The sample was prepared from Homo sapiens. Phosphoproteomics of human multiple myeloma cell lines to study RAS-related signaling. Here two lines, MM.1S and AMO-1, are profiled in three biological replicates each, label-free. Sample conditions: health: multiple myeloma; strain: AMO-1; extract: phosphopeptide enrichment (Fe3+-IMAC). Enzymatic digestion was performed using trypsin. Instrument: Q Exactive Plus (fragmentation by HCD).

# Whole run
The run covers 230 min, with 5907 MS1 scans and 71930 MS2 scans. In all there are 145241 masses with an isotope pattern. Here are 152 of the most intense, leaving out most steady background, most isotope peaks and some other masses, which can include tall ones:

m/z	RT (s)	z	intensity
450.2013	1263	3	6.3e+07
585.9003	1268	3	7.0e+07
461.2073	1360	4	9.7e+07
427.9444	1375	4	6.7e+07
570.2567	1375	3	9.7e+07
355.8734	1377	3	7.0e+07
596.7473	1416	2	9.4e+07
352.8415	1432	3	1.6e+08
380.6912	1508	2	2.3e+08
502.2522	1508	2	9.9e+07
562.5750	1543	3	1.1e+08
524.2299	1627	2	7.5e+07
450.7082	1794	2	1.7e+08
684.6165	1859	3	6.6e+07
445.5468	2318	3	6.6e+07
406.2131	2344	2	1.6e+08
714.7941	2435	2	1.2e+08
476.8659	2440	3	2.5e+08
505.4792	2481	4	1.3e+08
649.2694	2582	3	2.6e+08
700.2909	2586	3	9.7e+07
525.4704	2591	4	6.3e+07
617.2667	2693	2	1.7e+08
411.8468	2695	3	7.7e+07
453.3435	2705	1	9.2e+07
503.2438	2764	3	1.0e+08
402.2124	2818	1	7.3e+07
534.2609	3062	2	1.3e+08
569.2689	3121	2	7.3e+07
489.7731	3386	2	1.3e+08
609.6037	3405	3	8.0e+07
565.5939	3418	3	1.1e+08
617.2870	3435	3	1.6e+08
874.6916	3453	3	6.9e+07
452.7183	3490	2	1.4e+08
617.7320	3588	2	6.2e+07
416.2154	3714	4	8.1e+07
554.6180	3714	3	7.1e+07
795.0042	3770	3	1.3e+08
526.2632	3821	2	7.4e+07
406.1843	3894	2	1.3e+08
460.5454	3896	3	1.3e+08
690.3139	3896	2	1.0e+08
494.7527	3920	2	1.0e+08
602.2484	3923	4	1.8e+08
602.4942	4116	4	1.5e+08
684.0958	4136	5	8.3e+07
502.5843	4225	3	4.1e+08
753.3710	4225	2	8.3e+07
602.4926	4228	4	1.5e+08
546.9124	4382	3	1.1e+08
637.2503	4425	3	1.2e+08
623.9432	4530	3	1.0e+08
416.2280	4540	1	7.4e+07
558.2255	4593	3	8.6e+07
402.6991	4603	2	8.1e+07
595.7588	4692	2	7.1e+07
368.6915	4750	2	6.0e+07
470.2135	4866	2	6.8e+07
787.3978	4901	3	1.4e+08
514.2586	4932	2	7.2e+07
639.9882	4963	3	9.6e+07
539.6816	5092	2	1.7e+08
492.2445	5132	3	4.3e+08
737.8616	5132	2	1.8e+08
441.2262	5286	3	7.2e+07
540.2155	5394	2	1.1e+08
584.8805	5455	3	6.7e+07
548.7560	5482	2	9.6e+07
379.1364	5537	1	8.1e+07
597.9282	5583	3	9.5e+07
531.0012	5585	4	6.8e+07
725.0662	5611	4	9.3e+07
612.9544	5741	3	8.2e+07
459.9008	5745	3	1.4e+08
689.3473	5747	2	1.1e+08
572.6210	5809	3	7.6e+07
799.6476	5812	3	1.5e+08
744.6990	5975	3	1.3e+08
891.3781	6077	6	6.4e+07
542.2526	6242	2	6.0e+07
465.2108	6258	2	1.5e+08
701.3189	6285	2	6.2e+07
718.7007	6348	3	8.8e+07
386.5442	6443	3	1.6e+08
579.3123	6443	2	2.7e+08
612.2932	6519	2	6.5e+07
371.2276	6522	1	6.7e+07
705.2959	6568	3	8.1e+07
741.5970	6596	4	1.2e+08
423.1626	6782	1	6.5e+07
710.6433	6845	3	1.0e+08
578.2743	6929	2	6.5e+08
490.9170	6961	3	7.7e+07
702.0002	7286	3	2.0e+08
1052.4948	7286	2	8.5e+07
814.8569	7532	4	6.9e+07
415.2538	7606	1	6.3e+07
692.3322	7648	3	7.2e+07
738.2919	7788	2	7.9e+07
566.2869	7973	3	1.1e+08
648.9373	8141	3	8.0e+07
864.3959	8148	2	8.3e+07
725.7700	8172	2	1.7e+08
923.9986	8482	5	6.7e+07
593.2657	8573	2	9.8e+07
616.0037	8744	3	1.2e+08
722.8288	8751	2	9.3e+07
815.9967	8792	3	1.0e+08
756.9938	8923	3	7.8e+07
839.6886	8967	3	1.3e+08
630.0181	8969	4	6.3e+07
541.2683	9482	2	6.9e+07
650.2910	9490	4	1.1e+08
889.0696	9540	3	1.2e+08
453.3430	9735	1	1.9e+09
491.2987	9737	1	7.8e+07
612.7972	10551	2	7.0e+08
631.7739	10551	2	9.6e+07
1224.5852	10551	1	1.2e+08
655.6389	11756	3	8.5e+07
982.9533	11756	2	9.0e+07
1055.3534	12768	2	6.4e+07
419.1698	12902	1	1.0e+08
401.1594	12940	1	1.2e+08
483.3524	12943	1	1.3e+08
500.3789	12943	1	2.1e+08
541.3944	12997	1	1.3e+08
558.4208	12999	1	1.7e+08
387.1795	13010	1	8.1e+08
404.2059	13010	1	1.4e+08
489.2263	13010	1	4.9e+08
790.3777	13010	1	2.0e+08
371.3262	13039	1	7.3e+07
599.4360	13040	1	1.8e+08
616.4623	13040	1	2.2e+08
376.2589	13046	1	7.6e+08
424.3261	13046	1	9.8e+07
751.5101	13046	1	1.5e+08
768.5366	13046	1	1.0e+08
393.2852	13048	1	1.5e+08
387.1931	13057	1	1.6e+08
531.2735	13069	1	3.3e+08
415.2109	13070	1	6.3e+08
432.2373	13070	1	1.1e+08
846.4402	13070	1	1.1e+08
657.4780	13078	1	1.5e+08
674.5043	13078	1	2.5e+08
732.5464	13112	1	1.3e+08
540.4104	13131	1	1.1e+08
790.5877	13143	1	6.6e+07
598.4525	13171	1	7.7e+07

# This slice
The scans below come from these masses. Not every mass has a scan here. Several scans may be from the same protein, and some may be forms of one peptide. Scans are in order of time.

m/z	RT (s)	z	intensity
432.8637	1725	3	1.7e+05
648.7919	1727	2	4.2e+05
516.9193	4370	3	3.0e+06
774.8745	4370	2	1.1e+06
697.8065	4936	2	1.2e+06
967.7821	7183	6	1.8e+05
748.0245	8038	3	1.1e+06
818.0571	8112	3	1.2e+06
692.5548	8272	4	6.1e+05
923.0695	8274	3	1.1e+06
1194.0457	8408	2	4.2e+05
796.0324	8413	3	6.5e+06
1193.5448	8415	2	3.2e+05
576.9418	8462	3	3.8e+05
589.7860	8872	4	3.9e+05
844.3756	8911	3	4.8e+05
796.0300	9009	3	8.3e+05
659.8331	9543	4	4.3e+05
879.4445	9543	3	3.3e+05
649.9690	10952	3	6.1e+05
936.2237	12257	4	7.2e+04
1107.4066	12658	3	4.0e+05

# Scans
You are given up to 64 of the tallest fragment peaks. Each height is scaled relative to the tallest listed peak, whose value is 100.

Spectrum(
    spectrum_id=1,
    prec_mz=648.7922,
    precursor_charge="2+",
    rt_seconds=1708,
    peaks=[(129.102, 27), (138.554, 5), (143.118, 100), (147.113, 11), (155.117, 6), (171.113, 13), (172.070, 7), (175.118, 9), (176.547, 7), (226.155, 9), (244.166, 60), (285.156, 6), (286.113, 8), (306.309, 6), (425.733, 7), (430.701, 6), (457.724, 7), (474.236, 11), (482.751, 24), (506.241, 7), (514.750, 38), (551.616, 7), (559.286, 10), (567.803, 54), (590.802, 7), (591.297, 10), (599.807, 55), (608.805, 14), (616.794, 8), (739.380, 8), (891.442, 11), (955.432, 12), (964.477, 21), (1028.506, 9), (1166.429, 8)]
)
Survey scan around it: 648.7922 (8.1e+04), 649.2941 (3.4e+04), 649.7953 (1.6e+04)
Likeliest peptide: GINGGPSRM[Oxidation]S[Phospho]PK (probable); GINGGPS[Phospho]RM[Oxidation]SPK (unlikely)
The site of the modification is ambiguous.
Identified fragments, taking the likeliest candidate: 129.102 is y1-H2O, 143.118 is a2, 147.113 is y1, 171.113 is b2, 172.070 is int NG, 226.155 is y2-H2O, 244.166 is y2, 285.156 is b3, 514.750 is y10-H3PO4^2, 599.807 is parent-H3PO4^2, 616.794 is parent-CH4SO^2, 739.380 is b8, 955.432 is b10-H3PO4

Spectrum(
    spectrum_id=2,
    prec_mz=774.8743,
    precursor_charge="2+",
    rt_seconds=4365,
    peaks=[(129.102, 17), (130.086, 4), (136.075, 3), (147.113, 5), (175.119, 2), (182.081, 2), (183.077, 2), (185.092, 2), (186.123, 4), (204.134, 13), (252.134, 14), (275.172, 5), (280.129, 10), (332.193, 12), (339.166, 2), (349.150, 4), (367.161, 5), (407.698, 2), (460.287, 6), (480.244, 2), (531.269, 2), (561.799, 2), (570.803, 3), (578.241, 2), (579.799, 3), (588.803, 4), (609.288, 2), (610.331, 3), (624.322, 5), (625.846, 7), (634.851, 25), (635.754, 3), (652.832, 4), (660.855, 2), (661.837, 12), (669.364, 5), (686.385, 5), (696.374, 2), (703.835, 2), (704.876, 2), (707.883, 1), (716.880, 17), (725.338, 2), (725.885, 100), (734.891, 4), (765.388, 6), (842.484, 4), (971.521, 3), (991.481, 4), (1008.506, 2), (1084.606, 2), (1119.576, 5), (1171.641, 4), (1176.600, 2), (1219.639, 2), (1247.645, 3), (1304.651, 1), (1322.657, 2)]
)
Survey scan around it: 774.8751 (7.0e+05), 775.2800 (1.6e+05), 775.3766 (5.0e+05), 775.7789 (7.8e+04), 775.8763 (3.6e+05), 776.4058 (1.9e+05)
Likeliest peptide: [Acetyl]-AS[Phospho]PSLERPEKGAGK (confident)
Identified fragments: 129.102 is y1-H2O, 130.086 is y1-NH3, 147.113 is y1, 183.077 is b2-H3PO4, 185.092 is int PS, 186.123 is y2-H2O, 204.134 is y2, 275.172 is y3, 280.129 is b3-H3PO4, 332.193 is y4, 367.161 is b4-H3PO4, 460.287 is y5, 480.244 is b5-H3PO4, 588.803 is b11-H3PO4^2, 624.322 is b12-H3PO4^2, 625.846 is y12-H2O^2, 634.851 is y12^2, 652.832 is b13-H3PO4^2, 686.385 is y7, 725.885 is parent-H3PO4^2, 765.388 is b7-H3PO4, 842.484 is y8, 971.521 is y9, 991.481 is b9-H3PO4, 1084.606 is y10, 1119.576 is b10-H3PO4, 1171.641 is y11, 1176.600 is b11-H3PO4, 1247.645 is b12-H3PO4, 1304.651 is b13-H3PO4

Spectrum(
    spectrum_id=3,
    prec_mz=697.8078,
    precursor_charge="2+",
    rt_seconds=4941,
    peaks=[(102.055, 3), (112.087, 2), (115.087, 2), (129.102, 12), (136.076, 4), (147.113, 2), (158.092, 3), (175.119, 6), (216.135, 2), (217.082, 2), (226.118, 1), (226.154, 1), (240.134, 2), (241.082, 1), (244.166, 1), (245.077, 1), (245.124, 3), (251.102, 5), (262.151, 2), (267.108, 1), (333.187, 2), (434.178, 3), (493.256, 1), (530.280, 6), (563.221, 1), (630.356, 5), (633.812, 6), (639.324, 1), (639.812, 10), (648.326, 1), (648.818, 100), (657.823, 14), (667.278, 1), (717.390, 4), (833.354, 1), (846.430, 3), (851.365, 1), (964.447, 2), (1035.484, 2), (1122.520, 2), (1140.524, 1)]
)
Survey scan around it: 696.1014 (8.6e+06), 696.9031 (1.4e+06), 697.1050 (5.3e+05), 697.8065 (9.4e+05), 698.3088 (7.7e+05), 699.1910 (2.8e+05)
Likeliest peptide: [Gln->pyro-Glu]-QGS[Phospho]GRESPSLASR (confident)
Identified fragments: 102.055 is E immonium, 112.087 is R-NH3 immonium, 158.092 is y1-NH3, 175.119 is y1, 217.082 is int ES, 245.124 is y2-NH3, 262.151 is y2, 333.187 is y3, 493.256 is y9-NH3^2, 530.280 is y10^2, 630.356 is y6, 648.818 is parent-H3PO4^2, 667.278 is b7-H3PO4, 717.390 is y7, 846.430 is y8, 851.365 is b9-H3PO4, 964.447 is b10-H3PO4, 1035.484 is b11-H3PO4, 1122.520 is b12-H3PO4

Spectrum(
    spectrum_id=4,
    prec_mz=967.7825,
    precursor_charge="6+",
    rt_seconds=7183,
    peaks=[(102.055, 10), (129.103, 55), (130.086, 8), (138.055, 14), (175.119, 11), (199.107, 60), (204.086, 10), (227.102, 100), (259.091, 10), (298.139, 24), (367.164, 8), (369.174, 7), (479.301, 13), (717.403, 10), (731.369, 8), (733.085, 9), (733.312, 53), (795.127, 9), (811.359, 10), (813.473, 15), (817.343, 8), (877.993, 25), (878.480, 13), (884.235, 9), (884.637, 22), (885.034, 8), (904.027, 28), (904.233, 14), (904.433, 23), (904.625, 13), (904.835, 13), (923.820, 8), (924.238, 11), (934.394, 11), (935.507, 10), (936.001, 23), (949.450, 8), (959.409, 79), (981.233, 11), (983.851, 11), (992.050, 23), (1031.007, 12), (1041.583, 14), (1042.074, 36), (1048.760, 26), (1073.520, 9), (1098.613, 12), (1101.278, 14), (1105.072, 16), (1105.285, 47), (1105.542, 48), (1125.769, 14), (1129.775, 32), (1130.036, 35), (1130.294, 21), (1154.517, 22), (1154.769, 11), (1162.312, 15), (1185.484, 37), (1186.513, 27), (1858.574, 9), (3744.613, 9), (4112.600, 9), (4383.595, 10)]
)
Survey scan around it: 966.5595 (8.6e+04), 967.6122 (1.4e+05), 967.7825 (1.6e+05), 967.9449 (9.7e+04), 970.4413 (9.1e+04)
Likeliest peptide: no confident match

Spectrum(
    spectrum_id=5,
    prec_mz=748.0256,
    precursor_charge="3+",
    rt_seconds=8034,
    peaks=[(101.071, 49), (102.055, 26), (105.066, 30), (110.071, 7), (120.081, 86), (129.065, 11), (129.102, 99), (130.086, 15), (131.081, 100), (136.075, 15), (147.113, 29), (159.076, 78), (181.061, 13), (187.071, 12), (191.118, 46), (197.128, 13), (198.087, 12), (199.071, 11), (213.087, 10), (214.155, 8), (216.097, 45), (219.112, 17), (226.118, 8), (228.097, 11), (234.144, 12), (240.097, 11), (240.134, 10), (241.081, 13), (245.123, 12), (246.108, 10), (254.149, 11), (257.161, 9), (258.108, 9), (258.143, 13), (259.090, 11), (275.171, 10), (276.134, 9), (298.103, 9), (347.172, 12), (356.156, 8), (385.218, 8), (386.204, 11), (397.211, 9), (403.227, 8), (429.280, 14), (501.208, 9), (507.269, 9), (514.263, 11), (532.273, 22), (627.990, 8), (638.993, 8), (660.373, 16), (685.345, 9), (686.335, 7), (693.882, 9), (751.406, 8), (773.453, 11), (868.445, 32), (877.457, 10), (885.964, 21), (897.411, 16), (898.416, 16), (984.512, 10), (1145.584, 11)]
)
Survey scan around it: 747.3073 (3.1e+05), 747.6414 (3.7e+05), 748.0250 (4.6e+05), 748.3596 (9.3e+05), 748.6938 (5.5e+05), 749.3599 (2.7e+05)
Likeliest peptide: SASQSS[Phospho]LDKLDQELKEQQK (possible); SASQS[Phospho]SLDKLDQELKEQQK (possible)
The site of the modification is ambiguous.
Identified fragments, taking the likeliest candidate: 101.071 is Q immonium, 102.055 is E immonium, 129.102 is y1-H2O, 130.086 is y1-NH3, 131.081 is a2, 147.113 is y1, 159.076 is b2, 228.097 is b3-H2O, 246.108 is b3, 257.161 is y2-H2O, 258.143 is y2-NH3, 275.171 is y2, 356.156 is b4-H2O, 385.218 is y3-H2O, 386.204 is y3-NH3, 403.227 is y3, 507.269 is y8-NH3^2, 514.263 is y4-H2O, 532.273 is y4, 660.373 is y5, 693.882 is y11^2, 751.406 is y12^2, 773.453 is y6, 885.964 is y15-H3PO4^2, 1145.584 is y9

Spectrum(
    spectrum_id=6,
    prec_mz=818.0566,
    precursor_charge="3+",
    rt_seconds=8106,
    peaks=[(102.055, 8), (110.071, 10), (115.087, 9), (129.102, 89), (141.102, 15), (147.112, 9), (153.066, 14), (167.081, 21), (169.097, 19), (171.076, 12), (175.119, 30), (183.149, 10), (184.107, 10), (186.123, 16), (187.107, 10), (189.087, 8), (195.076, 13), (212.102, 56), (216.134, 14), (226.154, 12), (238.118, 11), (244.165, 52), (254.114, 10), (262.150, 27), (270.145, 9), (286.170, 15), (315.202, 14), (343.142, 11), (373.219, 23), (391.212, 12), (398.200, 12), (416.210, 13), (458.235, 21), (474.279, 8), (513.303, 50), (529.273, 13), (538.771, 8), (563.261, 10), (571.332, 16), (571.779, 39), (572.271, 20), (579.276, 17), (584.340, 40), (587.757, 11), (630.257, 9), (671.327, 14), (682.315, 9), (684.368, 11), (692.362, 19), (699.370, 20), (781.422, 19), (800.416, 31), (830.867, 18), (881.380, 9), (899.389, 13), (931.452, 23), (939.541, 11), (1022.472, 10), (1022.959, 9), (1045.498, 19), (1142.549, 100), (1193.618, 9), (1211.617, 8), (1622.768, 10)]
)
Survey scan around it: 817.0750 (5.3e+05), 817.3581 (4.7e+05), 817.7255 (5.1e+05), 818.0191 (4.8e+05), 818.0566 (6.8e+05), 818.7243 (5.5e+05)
Likeliest peptide: VSKS[Phospho]PSPASTSTVPNMTDAPTAPK isolated at M+1 (possible); VSKSPS[Phospho]PASTSTVPNMTDAPTAPK isolated at M+1 (possible)
The site of the modification is ambiguous.
Identified fragments, taking the likeliest candidate: 129.102 is y1-H2O, 147.112 is y1, 169.097 is b2-H2O, 187.107 is b2, 226.154 is y2-H2O, 244.165 is y2, 270.145 is int APT, 315.202 is b3, 343.142 is int PNM, 513.303 is y5, 563.261 is y11-NH3^2, 571.779 is y11^2, 584.340 is y6, 630.257 is int PNMTDA, 699.370 is y7, 800.416 is y8, 931.452 is y9, 1045.498 is y10, 1142.549 is y11, 1211.617 is b13-H3PO4

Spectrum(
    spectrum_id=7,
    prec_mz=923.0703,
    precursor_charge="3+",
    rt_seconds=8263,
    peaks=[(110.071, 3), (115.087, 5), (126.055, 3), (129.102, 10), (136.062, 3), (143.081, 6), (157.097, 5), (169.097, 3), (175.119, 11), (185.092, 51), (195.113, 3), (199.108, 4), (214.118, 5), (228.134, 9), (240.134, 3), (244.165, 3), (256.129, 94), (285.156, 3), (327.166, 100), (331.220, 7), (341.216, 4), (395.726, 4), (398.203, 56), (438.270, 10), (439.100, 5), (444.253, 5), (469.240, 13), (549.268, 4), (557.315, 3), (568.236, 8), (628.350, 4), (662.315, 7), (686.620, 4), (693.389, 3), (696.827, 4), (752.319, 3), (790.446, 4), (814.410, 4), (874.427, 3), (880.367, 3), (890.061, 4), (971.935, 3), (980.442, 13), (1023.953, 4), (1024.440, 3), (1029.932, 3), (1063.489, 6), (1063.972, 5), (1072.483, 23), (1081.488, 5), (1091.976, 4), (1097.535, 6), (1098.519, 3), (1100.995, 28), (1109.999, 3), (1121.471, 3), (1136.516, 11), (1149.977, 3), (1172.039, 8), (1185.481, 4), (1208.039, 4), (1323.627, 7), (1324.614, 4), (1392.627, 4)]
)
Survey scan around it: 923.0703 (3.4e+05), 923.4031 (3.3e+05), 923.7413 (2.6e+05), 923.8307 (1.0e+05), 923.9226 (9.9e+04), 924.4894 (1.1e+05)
Likeliest peptide: [Acetyl]-AAAAAAGPSPGSGPGDS[Phospho]PEGPEGEAPERR (confident)
Identified fragments: 115.087 is int AA-CO, 143.081 is int AA, 157.097 is a2, 169.097 is int AP, 175.119 is y1, 185.092 is b2, 214.118 is int AAA, 228.134 is a3, 256.129 is b3, 285.156 is int AAAA, 327.166 is b4, 331.220 is y2, 398.203 is b5, 469.240 is b6, 549.268 is y10^2, 557.315 is y4, 628.350 is y5, 662.315 is y12^2, 696.827 is y13-H3PO4^2, 814.410 is y7, 880.367 is y16^2, 980.442 is y20-H3PO4^2, 1023.953 is y21-H3PO4^2, 1072.483 is y22-H3PO4^2, 1097.535 is y10, 1100.995 is y23-H3PO4^2, 1121.471 is y22^2, 1136.516 is y24-H3PO4^2, 1149.977 is y23^2, 1172.039 is y25-H3PO4^2, 1323.627 is y12

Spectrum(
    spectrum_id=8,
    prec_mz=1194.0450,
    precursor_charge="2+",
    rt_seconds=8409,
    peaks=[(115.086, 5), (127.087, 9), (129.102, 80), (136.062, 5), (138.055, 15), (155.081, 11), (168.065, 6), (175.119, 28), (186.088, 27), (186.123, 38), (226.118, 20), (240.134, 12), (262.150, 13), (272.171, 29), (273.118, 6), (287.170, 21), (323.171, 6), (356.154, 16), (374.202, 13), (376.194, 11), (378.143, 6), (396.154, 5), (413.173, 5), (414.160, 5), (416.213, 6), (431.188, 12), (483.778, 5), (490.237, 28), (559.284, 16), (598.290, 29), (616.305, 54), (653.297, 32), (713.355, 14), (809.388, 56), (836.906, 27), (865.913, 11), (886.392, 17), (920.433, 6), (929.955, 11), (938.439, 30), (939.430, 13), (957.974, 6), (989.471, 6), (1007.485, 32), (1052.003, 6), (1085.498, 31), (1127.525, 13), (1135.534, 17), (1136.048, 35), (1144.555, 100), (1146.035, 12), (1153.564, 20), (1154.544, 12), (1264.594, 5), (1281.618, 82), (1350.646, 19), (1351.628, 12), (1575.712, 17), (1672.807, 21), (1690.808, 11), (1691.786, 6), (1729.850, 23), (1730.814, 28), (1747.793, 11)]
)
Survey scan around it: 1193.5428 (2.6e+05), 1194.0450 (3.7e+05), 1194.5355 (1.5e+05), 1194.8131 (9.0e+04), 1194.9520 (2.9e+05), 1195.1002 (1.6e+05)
Likeliest peptide: GQSTGKGPPQS[Phospho]PVFEGVYNNSR isolated at M+1 (confident)
Identified fragments: 127.087 is int GP-CO, 155.081 is int GP, 175.119 is y1, 186.088 is b2, 186.123 is int GK, 226.118 is int PQ, 262.150 is y2, 273.118 is b3, 287.170 is int TGK, 323.171 is int PPQ, 356.154 is b4-H2O, 374.202 is int STGK, 376.194 is y3, 413.173 is b5-H2O, 414.160 is b5-NH3, 431.188 is b5, 490.237 is y4, 559.284 is b6, 598.290 is b7-H2O, 616.305 is b7, 653.297 is y5, 713.355 is b8, 809.388 is y7, 836.906 is y15-H3PO4^2, 920.433 is y8-H2O, 938.439 is y8, 957.974 is y18-H3PO4^2, 1007.485 is b11-H3PO4, 1052.003 is y20-H3PO4^2, 1085.498 is y9, 1144.555 is parent-H3PO4^2, 1264.594 is y11-NH3, 1281.618 is y11, 1350.646 is y12-H3PO4, 1672.807 is y15-H3PO4, 1729.850 is y16-H3PO4

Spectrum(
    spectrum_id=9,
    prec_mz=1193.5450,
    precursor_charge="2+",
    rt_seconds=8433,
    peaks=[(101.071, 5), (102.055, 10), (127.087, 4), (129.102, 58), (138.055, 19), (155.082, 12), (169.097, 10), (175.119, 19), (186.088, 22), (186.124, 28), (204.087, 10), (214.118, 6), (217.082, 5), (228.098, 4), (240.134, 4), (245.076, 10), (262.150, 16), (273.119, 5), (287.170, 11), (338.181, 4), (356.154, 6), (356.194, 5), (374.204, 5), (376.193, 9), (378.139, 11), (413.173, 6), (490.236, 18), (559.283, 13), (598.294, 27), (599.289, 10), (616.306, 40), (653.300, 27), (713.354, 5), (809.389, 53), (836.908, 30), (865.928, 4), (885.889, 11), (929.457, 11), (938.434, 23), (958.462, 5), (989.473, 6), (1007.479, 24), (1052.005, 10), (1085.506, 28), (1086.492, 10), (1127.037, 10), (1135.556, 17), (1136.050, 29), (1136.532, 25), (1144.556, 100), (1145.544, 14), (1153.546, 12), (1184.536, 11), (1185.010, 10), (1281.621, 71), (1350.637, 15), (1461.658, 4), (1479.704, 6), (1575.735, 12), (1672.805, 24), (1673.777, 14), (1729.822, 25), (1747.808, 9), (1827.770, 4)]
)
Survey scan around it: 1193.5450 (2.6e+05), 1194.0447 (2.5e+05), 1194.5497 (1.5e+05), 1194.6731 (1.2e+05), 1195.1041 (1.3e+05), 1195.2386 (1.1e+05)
Likeliest peptide: GQSTGKGPPQS[Phospho]PVFEGVYNNSR (confident)
Identified fragments: 101.071 is Q immonium, 102.055 is E immonium, 127.087 is int GP-CO, 155.082 is int GP, 175.119 is y1, 186.088 is b2, 186.124 is int GK, 262.150 is y2, 273.119 is b3, 287.170 is int TGK, 356.154 is b4-H2O, 374.204 is int STGK, 376.193 is y3, 413.173 is b5-H2O, 490.236 is y4, 559.283 is b6, 598.294 is b7-H2O, 616.306 is b7, 653.300 is y5, 713.354 is b8, 809.389 is y7, 836.908 is y15-H3PO4^2, 885.889 is y15^2, 929.457 is y17-H3PO4^2, 938.434 is y8, 1007.479 is b11-H3PO4, 1052.005 is y20-H3PO4^2, 1085.506 is y9, 1144.556 is parent-H3PO4^2, 1184.536 is parent-H2O^2, 1281.621 is y11, 1350.637 is y12-H3PO4, 1672.805 is y15-H3PO4, 1729.822 is y16-H3PO4

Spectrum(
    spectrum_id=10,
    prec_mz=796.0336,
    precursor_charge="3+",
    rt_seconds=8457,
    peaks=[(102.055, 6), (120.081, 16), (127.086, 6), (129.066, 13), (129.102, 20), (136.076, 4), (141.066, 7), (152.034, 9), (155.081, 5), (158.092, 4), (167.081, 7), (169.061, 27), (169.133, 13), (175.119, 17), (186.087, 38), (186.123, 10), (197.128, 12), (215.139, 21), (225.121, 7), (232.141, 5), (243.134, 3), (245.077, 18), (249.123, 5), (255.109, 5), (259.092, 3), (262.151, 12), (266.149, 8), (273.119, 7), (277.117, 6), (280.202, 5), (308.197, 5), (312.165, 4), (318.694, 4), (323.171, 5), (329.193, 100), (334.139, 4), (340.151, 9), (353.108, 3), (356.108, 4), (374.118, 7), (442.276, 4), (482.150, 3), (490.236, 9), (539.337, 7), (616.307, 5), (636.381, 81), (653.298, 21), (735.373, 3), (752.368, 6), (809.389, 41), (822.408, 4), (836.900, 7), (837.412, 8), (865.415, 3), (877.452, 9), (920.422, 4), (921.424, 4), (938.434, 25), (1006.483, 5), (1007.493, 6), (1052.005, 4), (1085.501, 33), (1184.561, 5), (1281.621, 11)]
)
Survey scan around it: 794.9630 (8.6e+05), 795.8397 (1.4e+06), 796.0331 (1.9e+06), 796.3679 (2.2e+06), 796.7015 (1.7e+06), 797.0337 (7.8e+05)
Same neutral mass as scan 9, in a different charge state and at about the same time. Shared peaks include scan 9's y1, y2, y4, y5, y7, y8, y9 and y11.
Likeliest peptide: GQSTGKGPPQS[Phospho]PVFEGVYNNSR (confident)
Identified fragments: 102.055 is E immonium, 120.081 is F immonium, 127.086 is int GP-CO, 136.076 is Y immonium, 155.081 is int GP, 158.092 is a2, 169.061 is b2-NH3, 169.133 is int PV-CO, 175.119 is y1, 186.087 is b2, 186.123 is int GK, 197.128 is int PV, 249.123 is int FE-CO, 255.109 is b3-H2O, 262.151 is y2, 273.119 is b3, 277.117 is int FE, 323.171 is int PPQ, 334.139 is int FEG, 490.236 is y4, 616.307 is b7, 653.298 is y5, 752.368 is y6, 809.389 is y7, 836.900 is y15-H3PO4^2, 865.415 is y16-H3PO4^2, 920.422 is y8-H2O, 938.434 is y8, 1007.493 is b11-H3PO4, 1085.501 is y9, 1184.561 is y10, 1281.621 is y11

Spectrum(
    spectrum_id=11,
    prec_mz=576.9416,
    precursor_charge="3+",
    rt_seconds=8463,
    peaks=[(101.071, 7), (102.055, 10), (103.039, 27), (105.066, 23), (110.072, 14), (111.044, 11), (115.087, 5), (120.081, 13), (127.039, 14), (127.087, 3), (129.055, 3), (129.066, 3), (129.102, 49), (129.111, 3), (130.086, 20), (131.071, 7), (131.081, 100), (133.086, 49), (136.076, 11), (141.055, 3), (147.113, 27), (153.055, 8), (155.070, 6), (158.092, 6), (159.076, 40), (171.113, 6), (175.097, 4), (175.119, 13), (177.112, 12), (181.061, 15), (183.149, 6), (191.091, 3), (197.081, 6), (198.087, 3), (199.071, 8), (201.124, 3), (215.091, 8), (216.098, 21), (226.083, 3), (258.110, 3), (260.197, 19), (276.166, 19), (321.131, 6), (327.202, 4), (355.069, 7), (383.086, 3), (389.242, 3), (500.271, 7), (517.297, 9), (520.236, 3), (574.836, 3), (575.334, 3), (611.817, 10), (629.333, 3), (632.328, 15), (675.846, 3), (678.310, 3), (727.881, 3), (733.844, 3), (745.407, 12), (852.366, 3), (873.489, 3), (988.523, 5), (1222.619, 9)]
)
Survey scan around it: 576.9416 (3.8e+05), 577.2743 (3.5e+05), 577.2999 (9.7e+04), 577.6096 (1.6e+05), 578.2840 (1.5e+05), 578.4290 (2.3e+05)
Likeliest peptide: SASQS[Phospho]SLDKLDQELK (likely); SASQSS[Phospho]LDKLDQELK (unlikely)
The site of the modification is ambiguous.
Identified fragments, taking the likeliest candidate: 101.071 is Q immonium, 102.055 is E immonium, 129.102 is y1-H2O, 130.086 is y1-NH3, 131.081 is a2, 147.113 is y1, 159.076 is b2, 260.197 is y2, 389.242 is y3, 500.271 is y4-NH3, 517.297 is y4, 629.333 is y11-H3PO4^2, 632.328 is y5, 733.844 is y12-NH3^2, 745.407 is y6, 988.523 is y8

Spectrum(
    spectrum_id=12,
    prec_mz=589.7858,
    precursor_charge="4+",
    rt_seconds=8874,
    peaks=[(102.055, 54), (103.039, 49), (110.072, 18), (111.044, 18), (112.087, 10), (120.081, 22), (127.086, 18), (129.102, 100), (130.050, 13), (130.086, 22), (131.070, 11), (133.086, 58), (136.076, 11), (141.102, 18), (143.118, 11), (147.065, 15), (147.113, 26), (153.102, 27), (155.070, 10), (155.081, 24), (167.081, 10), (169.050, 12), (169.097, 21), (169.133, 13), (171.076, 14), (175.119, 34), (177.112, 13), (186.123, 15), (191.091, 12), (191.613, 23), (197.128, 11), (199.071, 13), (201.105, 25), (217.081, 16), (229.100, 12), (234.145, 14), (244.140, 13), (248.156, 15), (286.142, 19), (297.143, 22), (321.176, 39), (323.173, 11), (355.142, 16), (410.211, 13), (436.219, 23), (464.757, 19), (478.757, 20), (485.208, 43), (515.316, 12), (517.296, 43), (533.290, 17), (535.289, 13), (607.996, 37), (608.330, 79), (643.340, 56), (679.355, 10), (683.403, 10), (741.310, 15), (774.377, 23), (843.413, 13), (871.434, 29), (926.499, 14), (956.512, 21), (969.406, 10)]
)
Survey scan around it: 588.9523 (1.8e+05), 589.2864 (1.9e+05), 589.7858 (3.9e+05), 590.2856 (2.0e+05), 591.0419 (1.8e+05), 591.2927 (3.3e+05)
Likeliest peptide: GKEKEVDGLLTSEPMGS[Phospho]PVSSK isolated at M+1 (confident)
Identified fragments: 102.055 is E immonium, 129.102 is y1-H2O, 130.086 is y1-NH3, 147.113 is y1, 169.097 is b2-NH3, 186.123 is b2, 234.145 is y2, 321.176 is y3, 436.219 is y9-H3PO4^2, 478.757 is b9^2, 485.208 is y9^2, 517.296 is y5, 535.289 is b10^2, 643.340 is y7-H3PO4, 741.310 is y7, 774.377 is y8-H3PO4, 843.413 is b8, 871.434 is y9-H3PO4, 956.512 is b9, 969.406 is y9

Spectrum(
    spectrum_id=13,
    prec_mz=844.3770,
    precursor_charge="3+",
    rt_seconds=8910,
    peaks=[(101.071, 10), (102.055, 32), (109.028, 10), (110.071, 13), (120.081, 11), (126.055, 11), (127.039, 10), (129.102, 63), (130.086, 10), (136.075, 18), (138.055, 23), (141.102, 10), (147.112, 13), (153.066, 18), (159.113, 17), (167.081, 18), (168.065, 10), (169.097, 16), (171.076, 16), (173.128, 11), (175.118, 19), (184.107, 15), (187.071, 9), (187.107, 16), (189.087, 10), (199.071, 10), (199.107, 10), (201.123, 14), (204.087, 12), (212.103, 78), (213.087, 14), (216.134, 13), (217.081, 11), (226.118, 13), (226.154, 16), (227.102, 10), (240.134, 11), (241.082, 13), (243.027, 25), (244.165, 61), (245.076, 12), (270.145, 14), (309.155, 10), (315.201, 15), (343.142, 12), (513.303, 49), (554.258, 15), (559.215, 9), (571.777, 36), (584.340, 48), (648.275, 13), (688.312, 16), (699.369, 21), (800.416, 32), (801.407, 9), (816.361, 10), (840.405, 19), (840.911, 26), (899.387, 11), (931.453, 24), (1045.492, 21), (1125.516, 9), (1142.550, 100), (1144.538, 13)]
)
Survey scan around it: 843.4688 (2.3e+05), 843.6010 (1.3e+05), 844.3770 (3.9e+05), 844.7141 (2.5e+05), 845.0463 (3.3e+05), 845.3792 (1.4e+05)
Likeliest peptide: VSKS[Phospho]PS[Phospho]PASTSTVPNMTDAPTAPK (likely); VS[Phospho]KSPS[Phospho]PASTSTVPNMTDAPTAPK (unlikely); VS[Phospho]KS[Phospho]PSPASTSTVPNMTDAPTAPK (unlikely)
The site of the modification is ambiguous.
Identified fragments, taking the likeliest candidate: 129.102 is y1-H2O, 130.086 is y1-NH3, 147.112 is y1, 159.113 is a2, 169.097 is b2-H2O, 171.076 is int ST-H2O, 173.128 is int TV-CO, 184.107 is int PN-CO, 187.071 is int DA, 187.107 is b2, 189.087 is int ST, 199.071 is int TD-H2O, 199.107 is int PT, 201.123 is int TV, 212.103 is int PN, 216.134 is int SK, 217.081 is int TD, 226.154 is y2-H2O, 244.165 is y2, 270.145 is int APT, 315.201 is b3, 343.142 is int PNM, 513.303 is y5, 559.215 is int PNMTD, 571.777 is y11^2, 584.340 is y6, 648.275 is b6-H3PO4, 699.369 is y7, 800.416 is y8, 816.361 is b8-H3PO4, 931.453 is y9, 1045.492 is y10, 1125.516 is y11-NH3, 1142.550 is y11

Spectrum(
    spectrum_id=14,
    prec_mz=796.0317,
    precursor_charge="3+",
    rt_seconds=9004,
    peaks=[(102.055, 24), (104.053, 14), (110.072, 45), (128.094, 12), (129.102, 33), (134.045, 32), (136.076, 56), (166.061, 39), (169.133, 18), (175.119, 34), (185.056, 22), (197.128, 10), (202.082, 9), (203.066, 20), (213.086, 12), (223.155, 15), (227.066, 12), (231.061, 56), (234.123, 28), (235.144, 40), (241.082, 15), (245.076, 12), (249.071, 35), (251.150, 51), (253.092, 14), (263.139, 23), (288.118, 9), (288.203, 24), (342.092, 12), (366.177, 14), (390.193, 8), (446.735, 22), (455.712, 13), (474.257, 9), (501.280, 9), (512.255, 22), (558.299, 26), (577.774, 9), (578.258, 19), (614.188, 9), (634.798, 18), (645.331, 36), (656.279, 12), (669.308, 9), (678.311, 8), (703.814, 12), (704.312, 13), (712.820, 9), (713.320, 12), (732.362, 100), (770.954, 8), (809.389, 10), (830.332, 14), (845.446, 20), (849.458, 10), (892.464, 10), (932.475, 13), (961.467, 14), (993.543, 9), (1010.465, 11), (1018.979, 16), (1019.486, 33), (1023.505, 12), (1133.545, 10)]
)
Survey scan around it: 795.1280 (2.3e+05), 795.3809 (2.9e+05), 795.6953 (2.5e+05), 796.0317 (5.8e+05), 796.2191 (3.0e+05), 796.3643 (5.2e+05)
Likeliest peptide: IHDLREQMMNSSISSGS[Phospho]GSLR isolated at M+1 (probable)
Identified fragments: 102.055 is E immonium, 104.053 is M immonium, 110.072 is H immonium, 175.119 is y1, 202.082 is int NS, 223.155 is a2, 251.150 is b2, 253.092 is int HD, 288.203 is y2, 366.177 is b3, 446.735 is b7^2, 501.280 is y5-H3PO4, 512.255 is b8^2, 558.299 is y6-H3PO4, 577.774 is b9^2, 634.798 is b10^2, 645.331 is y7-H3PO4, 656.279 is y6, 669.308 is b11-H2O^2, 678.311 is b11^2, 712.820 is b12-H2O^2, 713.320 is b12-NH3^2, 732.362 is y8-H3PO4, 830.332 is y8, 845.446 is y9-H3PO4, 892.464 is b7, 932.475 is y10-H3PO4, 961.467 is y18-H3PO4^2, 1018.979 is y19-H3PO4^2, 1019.486 is y19-H3PO4^2 iso1, 1023.505 is b8, 1133.545 is y12-H3PO4

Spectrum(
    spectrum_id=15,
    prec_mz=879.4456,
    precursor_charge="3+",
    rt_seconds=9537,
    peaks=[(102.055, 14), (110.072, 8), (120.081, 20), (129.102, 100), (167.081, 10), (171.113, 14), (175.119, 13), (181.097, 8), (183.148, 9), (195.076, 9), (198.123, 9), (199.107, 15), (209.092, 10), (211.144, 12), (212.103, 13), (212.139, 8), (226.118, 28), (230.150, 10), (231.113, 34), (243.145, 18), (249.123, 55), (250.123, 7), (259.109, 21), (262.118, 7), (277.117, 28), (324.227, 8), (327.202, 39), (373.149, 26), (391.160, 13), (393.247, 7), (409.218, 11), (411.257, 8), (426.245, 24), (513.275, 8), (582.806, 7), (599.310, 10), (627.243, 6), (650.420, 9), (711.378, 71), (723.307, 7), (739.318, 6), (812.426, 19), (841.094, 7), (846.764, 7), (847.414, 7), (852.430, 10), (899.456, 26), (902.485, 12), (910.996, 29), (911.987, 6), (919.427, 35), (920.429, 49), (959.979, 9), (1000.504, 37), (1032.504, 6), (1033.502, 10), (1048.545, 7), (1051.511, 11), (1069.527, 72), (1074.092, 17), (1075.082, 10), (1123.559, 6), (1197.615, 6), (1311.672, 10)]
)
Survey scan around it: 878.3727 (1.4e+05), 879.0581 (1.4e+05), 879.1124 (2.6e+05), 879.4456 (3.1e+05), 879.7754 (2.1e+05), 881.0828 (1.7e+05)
Likeliest peptide: EFNPTKPLLSVNKS[Phospho]TSTPTSPGPR isolated at M+1 (probable)
Identified fragments: 102.055 is a1, 120.081 is F immonium, 171.113 is int PT-CO, 175.119 is y1, 181.097 is int PT-H2O, 183.148 is int PL-CO, 199.107 is int PT, 211.144 is int PL, 212.103 is int NP, 212.139 is int TK-H2O, 230.150 is int TK, 243.145 is int NK, 249.123 is a2, 259.109 is b2-H2O, 262.118 is int FN, 277.117 is b2, 324.227 is int PLL, 327.202 is int PTK, 373.149 is b3-H2O, 391.160 is b3, 409.218 is y4-NH3, 411.257 is int PLLS, 426.245 is y4, 513.275 is y5, 599.310 is y12-H3PO4^2, 650.420 is int PTKPLL, 711.378 is y7, 812.426 is y8, 899.456 is y9, 910.996 is y18-H3PO4^2, 959.979 is y18^2, 1000.504 is y10, 1069.527 is y11-H3PO4, 1074.092 is y21-H3PO4^2, 1197.615 is y12-H3PO4, 1311.672 is y13-H3PO4

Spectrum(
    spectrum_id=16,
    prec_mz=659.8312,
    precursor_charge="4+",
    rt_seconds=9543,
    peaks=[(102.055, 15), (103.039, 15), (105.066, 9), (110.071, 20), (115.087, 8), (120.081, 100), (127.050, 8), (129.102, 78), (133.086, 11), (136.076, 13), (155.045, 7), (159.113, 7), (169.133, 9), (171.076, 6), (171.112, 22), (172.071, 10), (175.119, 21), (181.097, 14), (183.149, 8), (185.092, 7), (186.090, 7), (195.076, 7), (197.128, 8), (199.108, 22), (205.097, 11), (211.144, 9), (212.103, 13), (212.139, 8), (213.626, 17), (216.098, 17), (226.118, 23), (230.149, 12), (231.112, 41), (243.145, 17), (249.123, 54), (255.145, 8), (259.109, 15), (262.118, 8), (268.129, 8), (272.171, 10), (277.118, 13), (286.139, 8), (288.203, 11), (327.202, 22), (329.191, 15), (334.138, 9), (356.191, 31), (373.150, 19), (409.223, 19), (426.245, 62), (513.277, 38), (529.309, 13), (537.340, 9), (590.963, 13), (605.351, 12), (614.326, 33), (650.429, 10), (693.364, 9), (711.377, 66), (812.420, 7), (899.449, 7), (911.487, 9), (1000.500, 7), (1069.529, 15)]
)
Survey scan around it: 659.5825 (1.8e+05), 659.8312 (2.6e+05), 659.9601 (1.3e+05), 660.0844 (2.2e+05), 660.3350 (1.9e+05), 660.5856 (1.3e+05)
Likeliest peptide: EFNPTKPLLS[Phospho]VN[Deamidated]KSTSTPTSPGPR (likely)
Identified fragments: 102.055 is a1, 120.081 is F immonium, 171.112 is int PT-CO, 175.119 is y1, 181.097 is int PT-H2O, 183.149 is int PL-CO, 185.092 is int SP, 199.108 is int PT, 211.144 is int PL, 212.103 is int NP, 212.139 is int TK-H2O, 213.626 is y4^2, 230.149 is int TK, 249.123 is a2, 255.145 is y2-NH3, 259.109 is b2-H2O, 262.118 is int FN, 268.129 is int STP-H2O, 272.171 is y2, 277.118 is b2, 286.139 is int STP, 327.202 is int PTK, 329.191 is y3, 356.191 is y7^2, 373.150 is b3-H2O, 409.223 is y4-NH3, 426.245 is y4, 513.277 is y5, 537.340 is int PTKPL, 614.326 is y6, 693.364 is y7-H2O, 711.377 is y7, 812.420 is y8, 899.449 is y9, 911.487 is y18-H3PO4^2, 1000.500 is y10, 1069.529 is y11-H2O

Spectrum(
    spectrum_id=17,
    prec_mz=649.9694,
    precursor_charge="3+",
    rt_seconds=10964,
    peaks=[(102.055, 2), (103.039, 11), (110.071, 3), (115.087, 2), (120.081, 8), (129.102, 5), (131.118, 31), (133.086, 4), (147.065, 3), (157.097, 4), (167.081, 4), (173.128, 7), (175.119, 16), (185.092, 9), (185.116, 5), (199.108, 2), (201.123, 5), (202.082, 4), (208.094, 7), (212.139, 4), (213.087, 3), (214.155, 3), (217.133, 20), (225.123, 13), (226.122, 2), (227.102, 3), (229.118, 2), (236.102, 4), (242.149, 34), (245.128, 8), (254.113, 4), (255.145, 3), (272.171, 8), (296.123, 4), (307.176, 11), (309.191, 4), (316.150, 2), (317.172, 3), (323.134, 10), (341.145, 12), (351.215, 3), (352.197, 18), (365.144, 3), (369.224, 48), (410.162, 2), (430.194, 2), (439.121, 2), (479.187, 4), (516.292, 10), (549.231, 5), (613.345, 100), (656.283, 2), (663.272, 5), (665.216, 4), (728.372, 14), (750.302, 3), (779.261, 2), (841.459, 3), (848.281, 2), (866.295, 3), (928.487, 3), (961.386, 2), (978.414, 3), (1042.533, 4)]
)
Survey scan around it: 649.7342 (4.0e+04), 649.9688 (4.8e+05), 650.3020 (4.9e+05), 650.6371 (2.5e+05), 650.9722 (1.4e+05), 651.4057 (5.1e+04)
Likeliest peptide: LQPSSS[Phospho]PENSLDPFPPR (likely); LQPSS[Phospho]SPENSLDPFPPR (unlikely); LQPS[Phospho]SSPENSLDPFPPR (unlikely)
The site of the modification is ambiguous.
Identified fragments, taking the likeliest candidate: 102.055 is E immonium, 120.081 is F immonium, 157.097 is int PS-CO, 167.081 is int PS-H2O, 173.128 is int SL-CO, 175.119 is y1, 185.092 is int PS, 185.116 is y3^2, 199.108 is int PE-CO, 201.123 is int SL, 202.082 is int NS, 213.087 is int DP, 214.155 is a2, 217.133 is int PF-CO, 225.123 is b2-NH3, 227.102 is int PE, 229.118 is int LD, 242.149 is b2, 245.128 is int PF, 255.145 is y2-NH3, 272.171 is y2, 307.176 is y5^2, 316.150 is int SLD, 323.134 is int PEN-H2O, 341.145 is int PEN, 351.215 is y3-H2O, 352.197 is y3-NH3, 369.224 is y3, 430.194 is int NSLD, 439.121 is int PSSS[Phospho], 516.292 is y4, 613.345 is y5, 665.216 is int PSSS[Phospho]PE, 728.372 is y6, 841.459 is y7, 928.487 is y8, 1042.533 is y9

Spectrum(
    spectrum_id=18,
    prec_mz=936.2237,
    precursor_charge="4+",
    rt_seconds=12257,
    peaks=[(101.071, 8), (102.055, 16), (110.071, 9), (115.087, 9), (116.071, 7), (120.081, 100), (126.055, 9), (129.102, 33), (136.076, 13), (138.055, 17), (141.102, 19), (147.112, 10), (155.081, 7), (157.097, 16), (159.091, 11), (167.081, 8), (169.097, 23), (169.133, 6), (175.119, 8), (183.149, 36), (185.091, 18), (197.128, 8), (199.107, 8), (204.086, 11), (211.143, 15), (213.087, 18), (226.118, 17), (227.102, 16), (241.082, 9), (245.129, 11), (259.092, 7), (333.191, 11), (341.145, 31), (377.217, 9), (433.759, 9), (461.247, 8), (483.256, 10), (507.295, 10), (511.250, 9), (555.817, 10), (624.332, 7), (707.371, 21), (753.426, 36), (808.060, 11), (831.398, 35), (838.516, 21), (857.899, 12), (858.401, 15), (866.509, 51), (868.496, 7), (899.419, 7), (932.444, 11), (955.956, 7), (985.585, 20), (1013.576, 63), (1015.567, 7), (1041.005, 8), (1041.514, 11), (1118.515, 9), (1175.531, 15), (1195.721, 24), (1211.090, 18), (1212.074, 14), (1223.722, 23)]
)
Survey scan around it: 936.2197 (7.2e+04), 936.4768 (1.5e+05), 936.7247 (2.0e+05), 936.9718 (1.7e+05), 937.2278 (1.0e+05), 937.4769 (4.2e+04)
Likeliest peptide: ERPISLGIFPLPAGDGLLT[Phospho]PDAQKGGETPGSEQWK (probable)
Identified fragments: 101.071 is Q immonium, 102.055 is a1, 120.081 is F immonium, 129.102 is y1-H2O, 141.102 is int PA-CO, 147.112 is y1, 155.081 is int PG, 159.091 is W immonium, 169.097 is int PA, 183.149 is int PI-CO, 185.091 is int PD-CO, 199.107 is int TP, 211.143 is int PI, 213.087 is int PD, 226.118 is int PAG, 245.129 is int FP, 333.191 is y2, 341.145 is int PAGD, 377.217 is b7^2, 433.759 is b8^2, 461.247 is y3, 507.295 is b9^2, 511.250 is int PAGDGL, 555.817 is b10^2, 753.426 is b7, 831.398 is y7, 838.516 is a8, 857.899 is y16^2, 858.401 is y16^2 iso1, 866.509 is b8, 899.419 is y17-H3PO4^2, 932.444 is y8, 955.956 is y18-H3PO4^2, 985.585 is a9, 1013.576 is b9, 1041.005 is y20-H3PO4^2, 1041.514 is y20-H3PO4^2 iso1, 1118.515 is y10, 1175.531 is y11, 1195.721 is a11, 1223.722 is b11

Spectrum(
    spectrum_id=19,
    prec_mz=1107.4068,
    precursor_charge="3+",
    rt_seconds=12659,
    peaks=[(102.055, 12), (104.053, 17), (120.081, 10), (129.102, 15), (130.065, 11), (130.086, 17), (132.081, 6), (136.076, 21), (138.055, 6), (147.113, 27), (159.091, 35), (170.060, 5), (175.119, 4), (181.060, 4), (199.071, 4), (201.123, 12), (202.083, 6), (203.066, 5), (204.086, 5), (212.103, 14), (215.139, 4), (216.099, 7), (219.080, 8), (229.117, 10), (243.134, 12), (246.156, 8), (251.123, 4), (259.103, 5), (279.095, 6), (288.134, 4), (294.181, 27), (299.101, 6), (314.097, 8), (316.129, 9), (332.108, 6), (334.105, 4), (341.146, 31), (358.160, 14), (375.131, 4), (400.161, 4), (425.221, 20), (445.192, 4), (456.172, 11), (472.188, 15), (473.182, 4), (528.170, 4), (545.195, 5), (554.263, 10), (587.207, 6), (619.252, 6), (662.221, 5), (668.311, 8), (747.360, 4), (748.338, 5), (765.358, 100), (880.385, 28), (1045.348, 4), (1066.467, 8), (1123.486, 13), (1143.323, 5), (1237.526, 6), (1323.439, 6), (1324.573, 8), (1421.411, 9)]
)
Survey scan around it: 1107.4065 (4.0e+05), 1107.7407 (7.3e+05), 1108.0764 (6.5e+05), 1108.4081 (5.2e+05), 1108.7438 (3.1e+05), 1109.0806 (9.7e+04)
Likeliest peptide: WEGGDSNS[Phospho]DDYDLESDMSNGWDPNEMFK (likely); WEGGDS[Phospho]NSDDYDLESDMSNGWDPNEMFK (unlikely)
The site of the modification is ambiguous.
Identified fragments, taking the likeliest candidate: 102.055 is E immonium, 104.053 is M immonium, 120.081 is F immonium, 129.102 is y1-H2O, 130.086 is y1-NH3, 136.076 is Y immonium, 147.113 is y1, 159.091 is W immonium, 201.123 is int DL-CO, 202.083 is int SN, 203.066 is int DS, 212.103 is int PN, 215.139 is int LE-CO, 219.080 is int MS, 229.117 is int DL, 243.134 is int LE, 259.103 is int SNG, 279.095 is int DY, 288.134 is a2, 294.181 is y2, 314.097 is int ESD-H2O, 316.129 is b2, 332.108 is int ESD, 334.105 is int SDM, 341.146 is int PNE, 358.160 is int DLE, 375.131 is int NEM, 425.221 is y3, 445.192 is int DLES, 456.172 is int DPNE, 472.188 is int PNEM, 545.195 is b5, 554.263 is y4, 619.252 is int PNEMF, 668.311 is y5, 748.338 is y6-NH3, 765.358 is y6, 880.385 is y7, 1045.348 is b10-H3PO4, 1066.467 is y8, 1123.486 is y9, 1143.323 is b10, 1237.526 is y10, 1323.439 is b12-H3PO4, 1421.411 is b12

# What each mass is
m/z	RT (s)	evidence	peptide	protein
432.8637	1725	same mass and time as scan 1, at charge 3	GINGGPSRM[Oxidation]S[Phospho]PK (site uncertain)	ATXN2L
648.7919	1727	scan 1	GINGGPSRM[Oxidation]S[Phospho]PK (site uncertain)	ATXN2L
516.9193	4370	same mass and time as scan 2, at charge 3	[Acetyl]-AS[Phospho]PSLERPEKGAGK	KRR1
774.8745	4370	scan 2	[Acetyl]-AS[Phospho]PSLERPEKGAGK	KRR1
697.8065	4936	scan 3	[Gln->pyro-Glu]-QGS[Phospho]GRESPSLASR	ATXN2L
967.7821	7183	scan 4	not assigned	-
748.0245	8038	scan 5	SASQSS[Phospho]LDKLDQELKEQQK (site uncertain)	SPAG9
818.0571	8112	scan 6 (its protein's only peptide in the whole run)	VSKS[Phospho]PSPASTSTVPNMTDAPTAPK isolated at M+1 (site uncertain)	ICE2 (rests on one peptide)
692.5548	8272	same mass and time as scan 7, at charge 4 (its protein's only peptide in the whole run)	[Acetyl]-AAAAAAGPSPGSGPGDS[Phospho]PEGPEGEAPERR	VPS51 (rests on one peptide)
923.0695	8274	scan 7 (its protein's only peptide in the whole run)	[Acetyl]-AAAAAAGPSPGSGPGDS[Phospho]PEGPEGEAPERR	VPS51 (rests on one peptide)
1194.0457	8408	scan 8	GQSTGKGPPQS[Phospho]PVFEGVYNNSR isolated at M+1	ATXN2L
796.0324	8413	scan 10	GQSTGKGPPQS[Phospho]PVFEGVYNNSR	ATXN2L
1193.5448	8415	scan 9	GQSTGKGPPQS[Phospho]PVFEGVYNNSR	ATXN2L
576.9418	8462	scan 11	SASQS[Phospho]SLDKLDQELK (site uncertain)	SPAG9
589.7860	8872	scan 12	GKEKEVDGLLTSEPMGS[Phospho]PVSSK isolated at M+1	ATXN2L
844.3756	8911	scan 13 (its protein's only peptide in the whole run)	VSKS[Phospho]PS[Phospho]PASTSTVPNMTDAPTAPK (site uncertain)	ICE2 (rests on one peptide)
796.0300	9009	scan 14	IHDLREQMMNSSISSGS[Phospho]GSLR isolated at M+1	-
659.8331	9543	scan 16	EFNPTKPLLS[Phospho]VN[Deamidated]KSTSTPTSPGPR (uncertain)	ATXN2L, if the peptide is right
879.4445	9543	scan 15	EFNPTKPLLSVNKS[Phospho]TSTPTSPGPR isolated at M+1	ATXN2L
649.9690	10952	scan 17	LQPSSS[Phospho]PENSLDPFPPR (site uncertain)	ATXN2L
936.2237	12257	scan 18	ERPISLGIFPLPAGDGLLT[Phospho]PDAQKGGETPGSEQWK	SPAG9
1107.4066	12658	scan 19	WEGGDSNS[Phospho]DDYDLESDMSNGWDPNEMFK (site uncertain)	ATXN2L

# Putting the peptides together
- Scans 1, 3, 8, 9, 10, 12, 15, 17 and 19: 7 peptides of Ataxin-2-like protein (ATXN2L, Q8WWM7). These scans cover residues 101-122, 231-258, 333-345, 400-411, 554-570, 578-599 and 665-688 of its 1075 residues. Scan 16 may belong here too.
- Scans 5, 11 and 18: 3 peptides of C-Jun-amino-terminal kinase-interacting protein 4 (SPAG9, O60271). These scans cover residues 199-233 and 728-746 of its 1321 residues.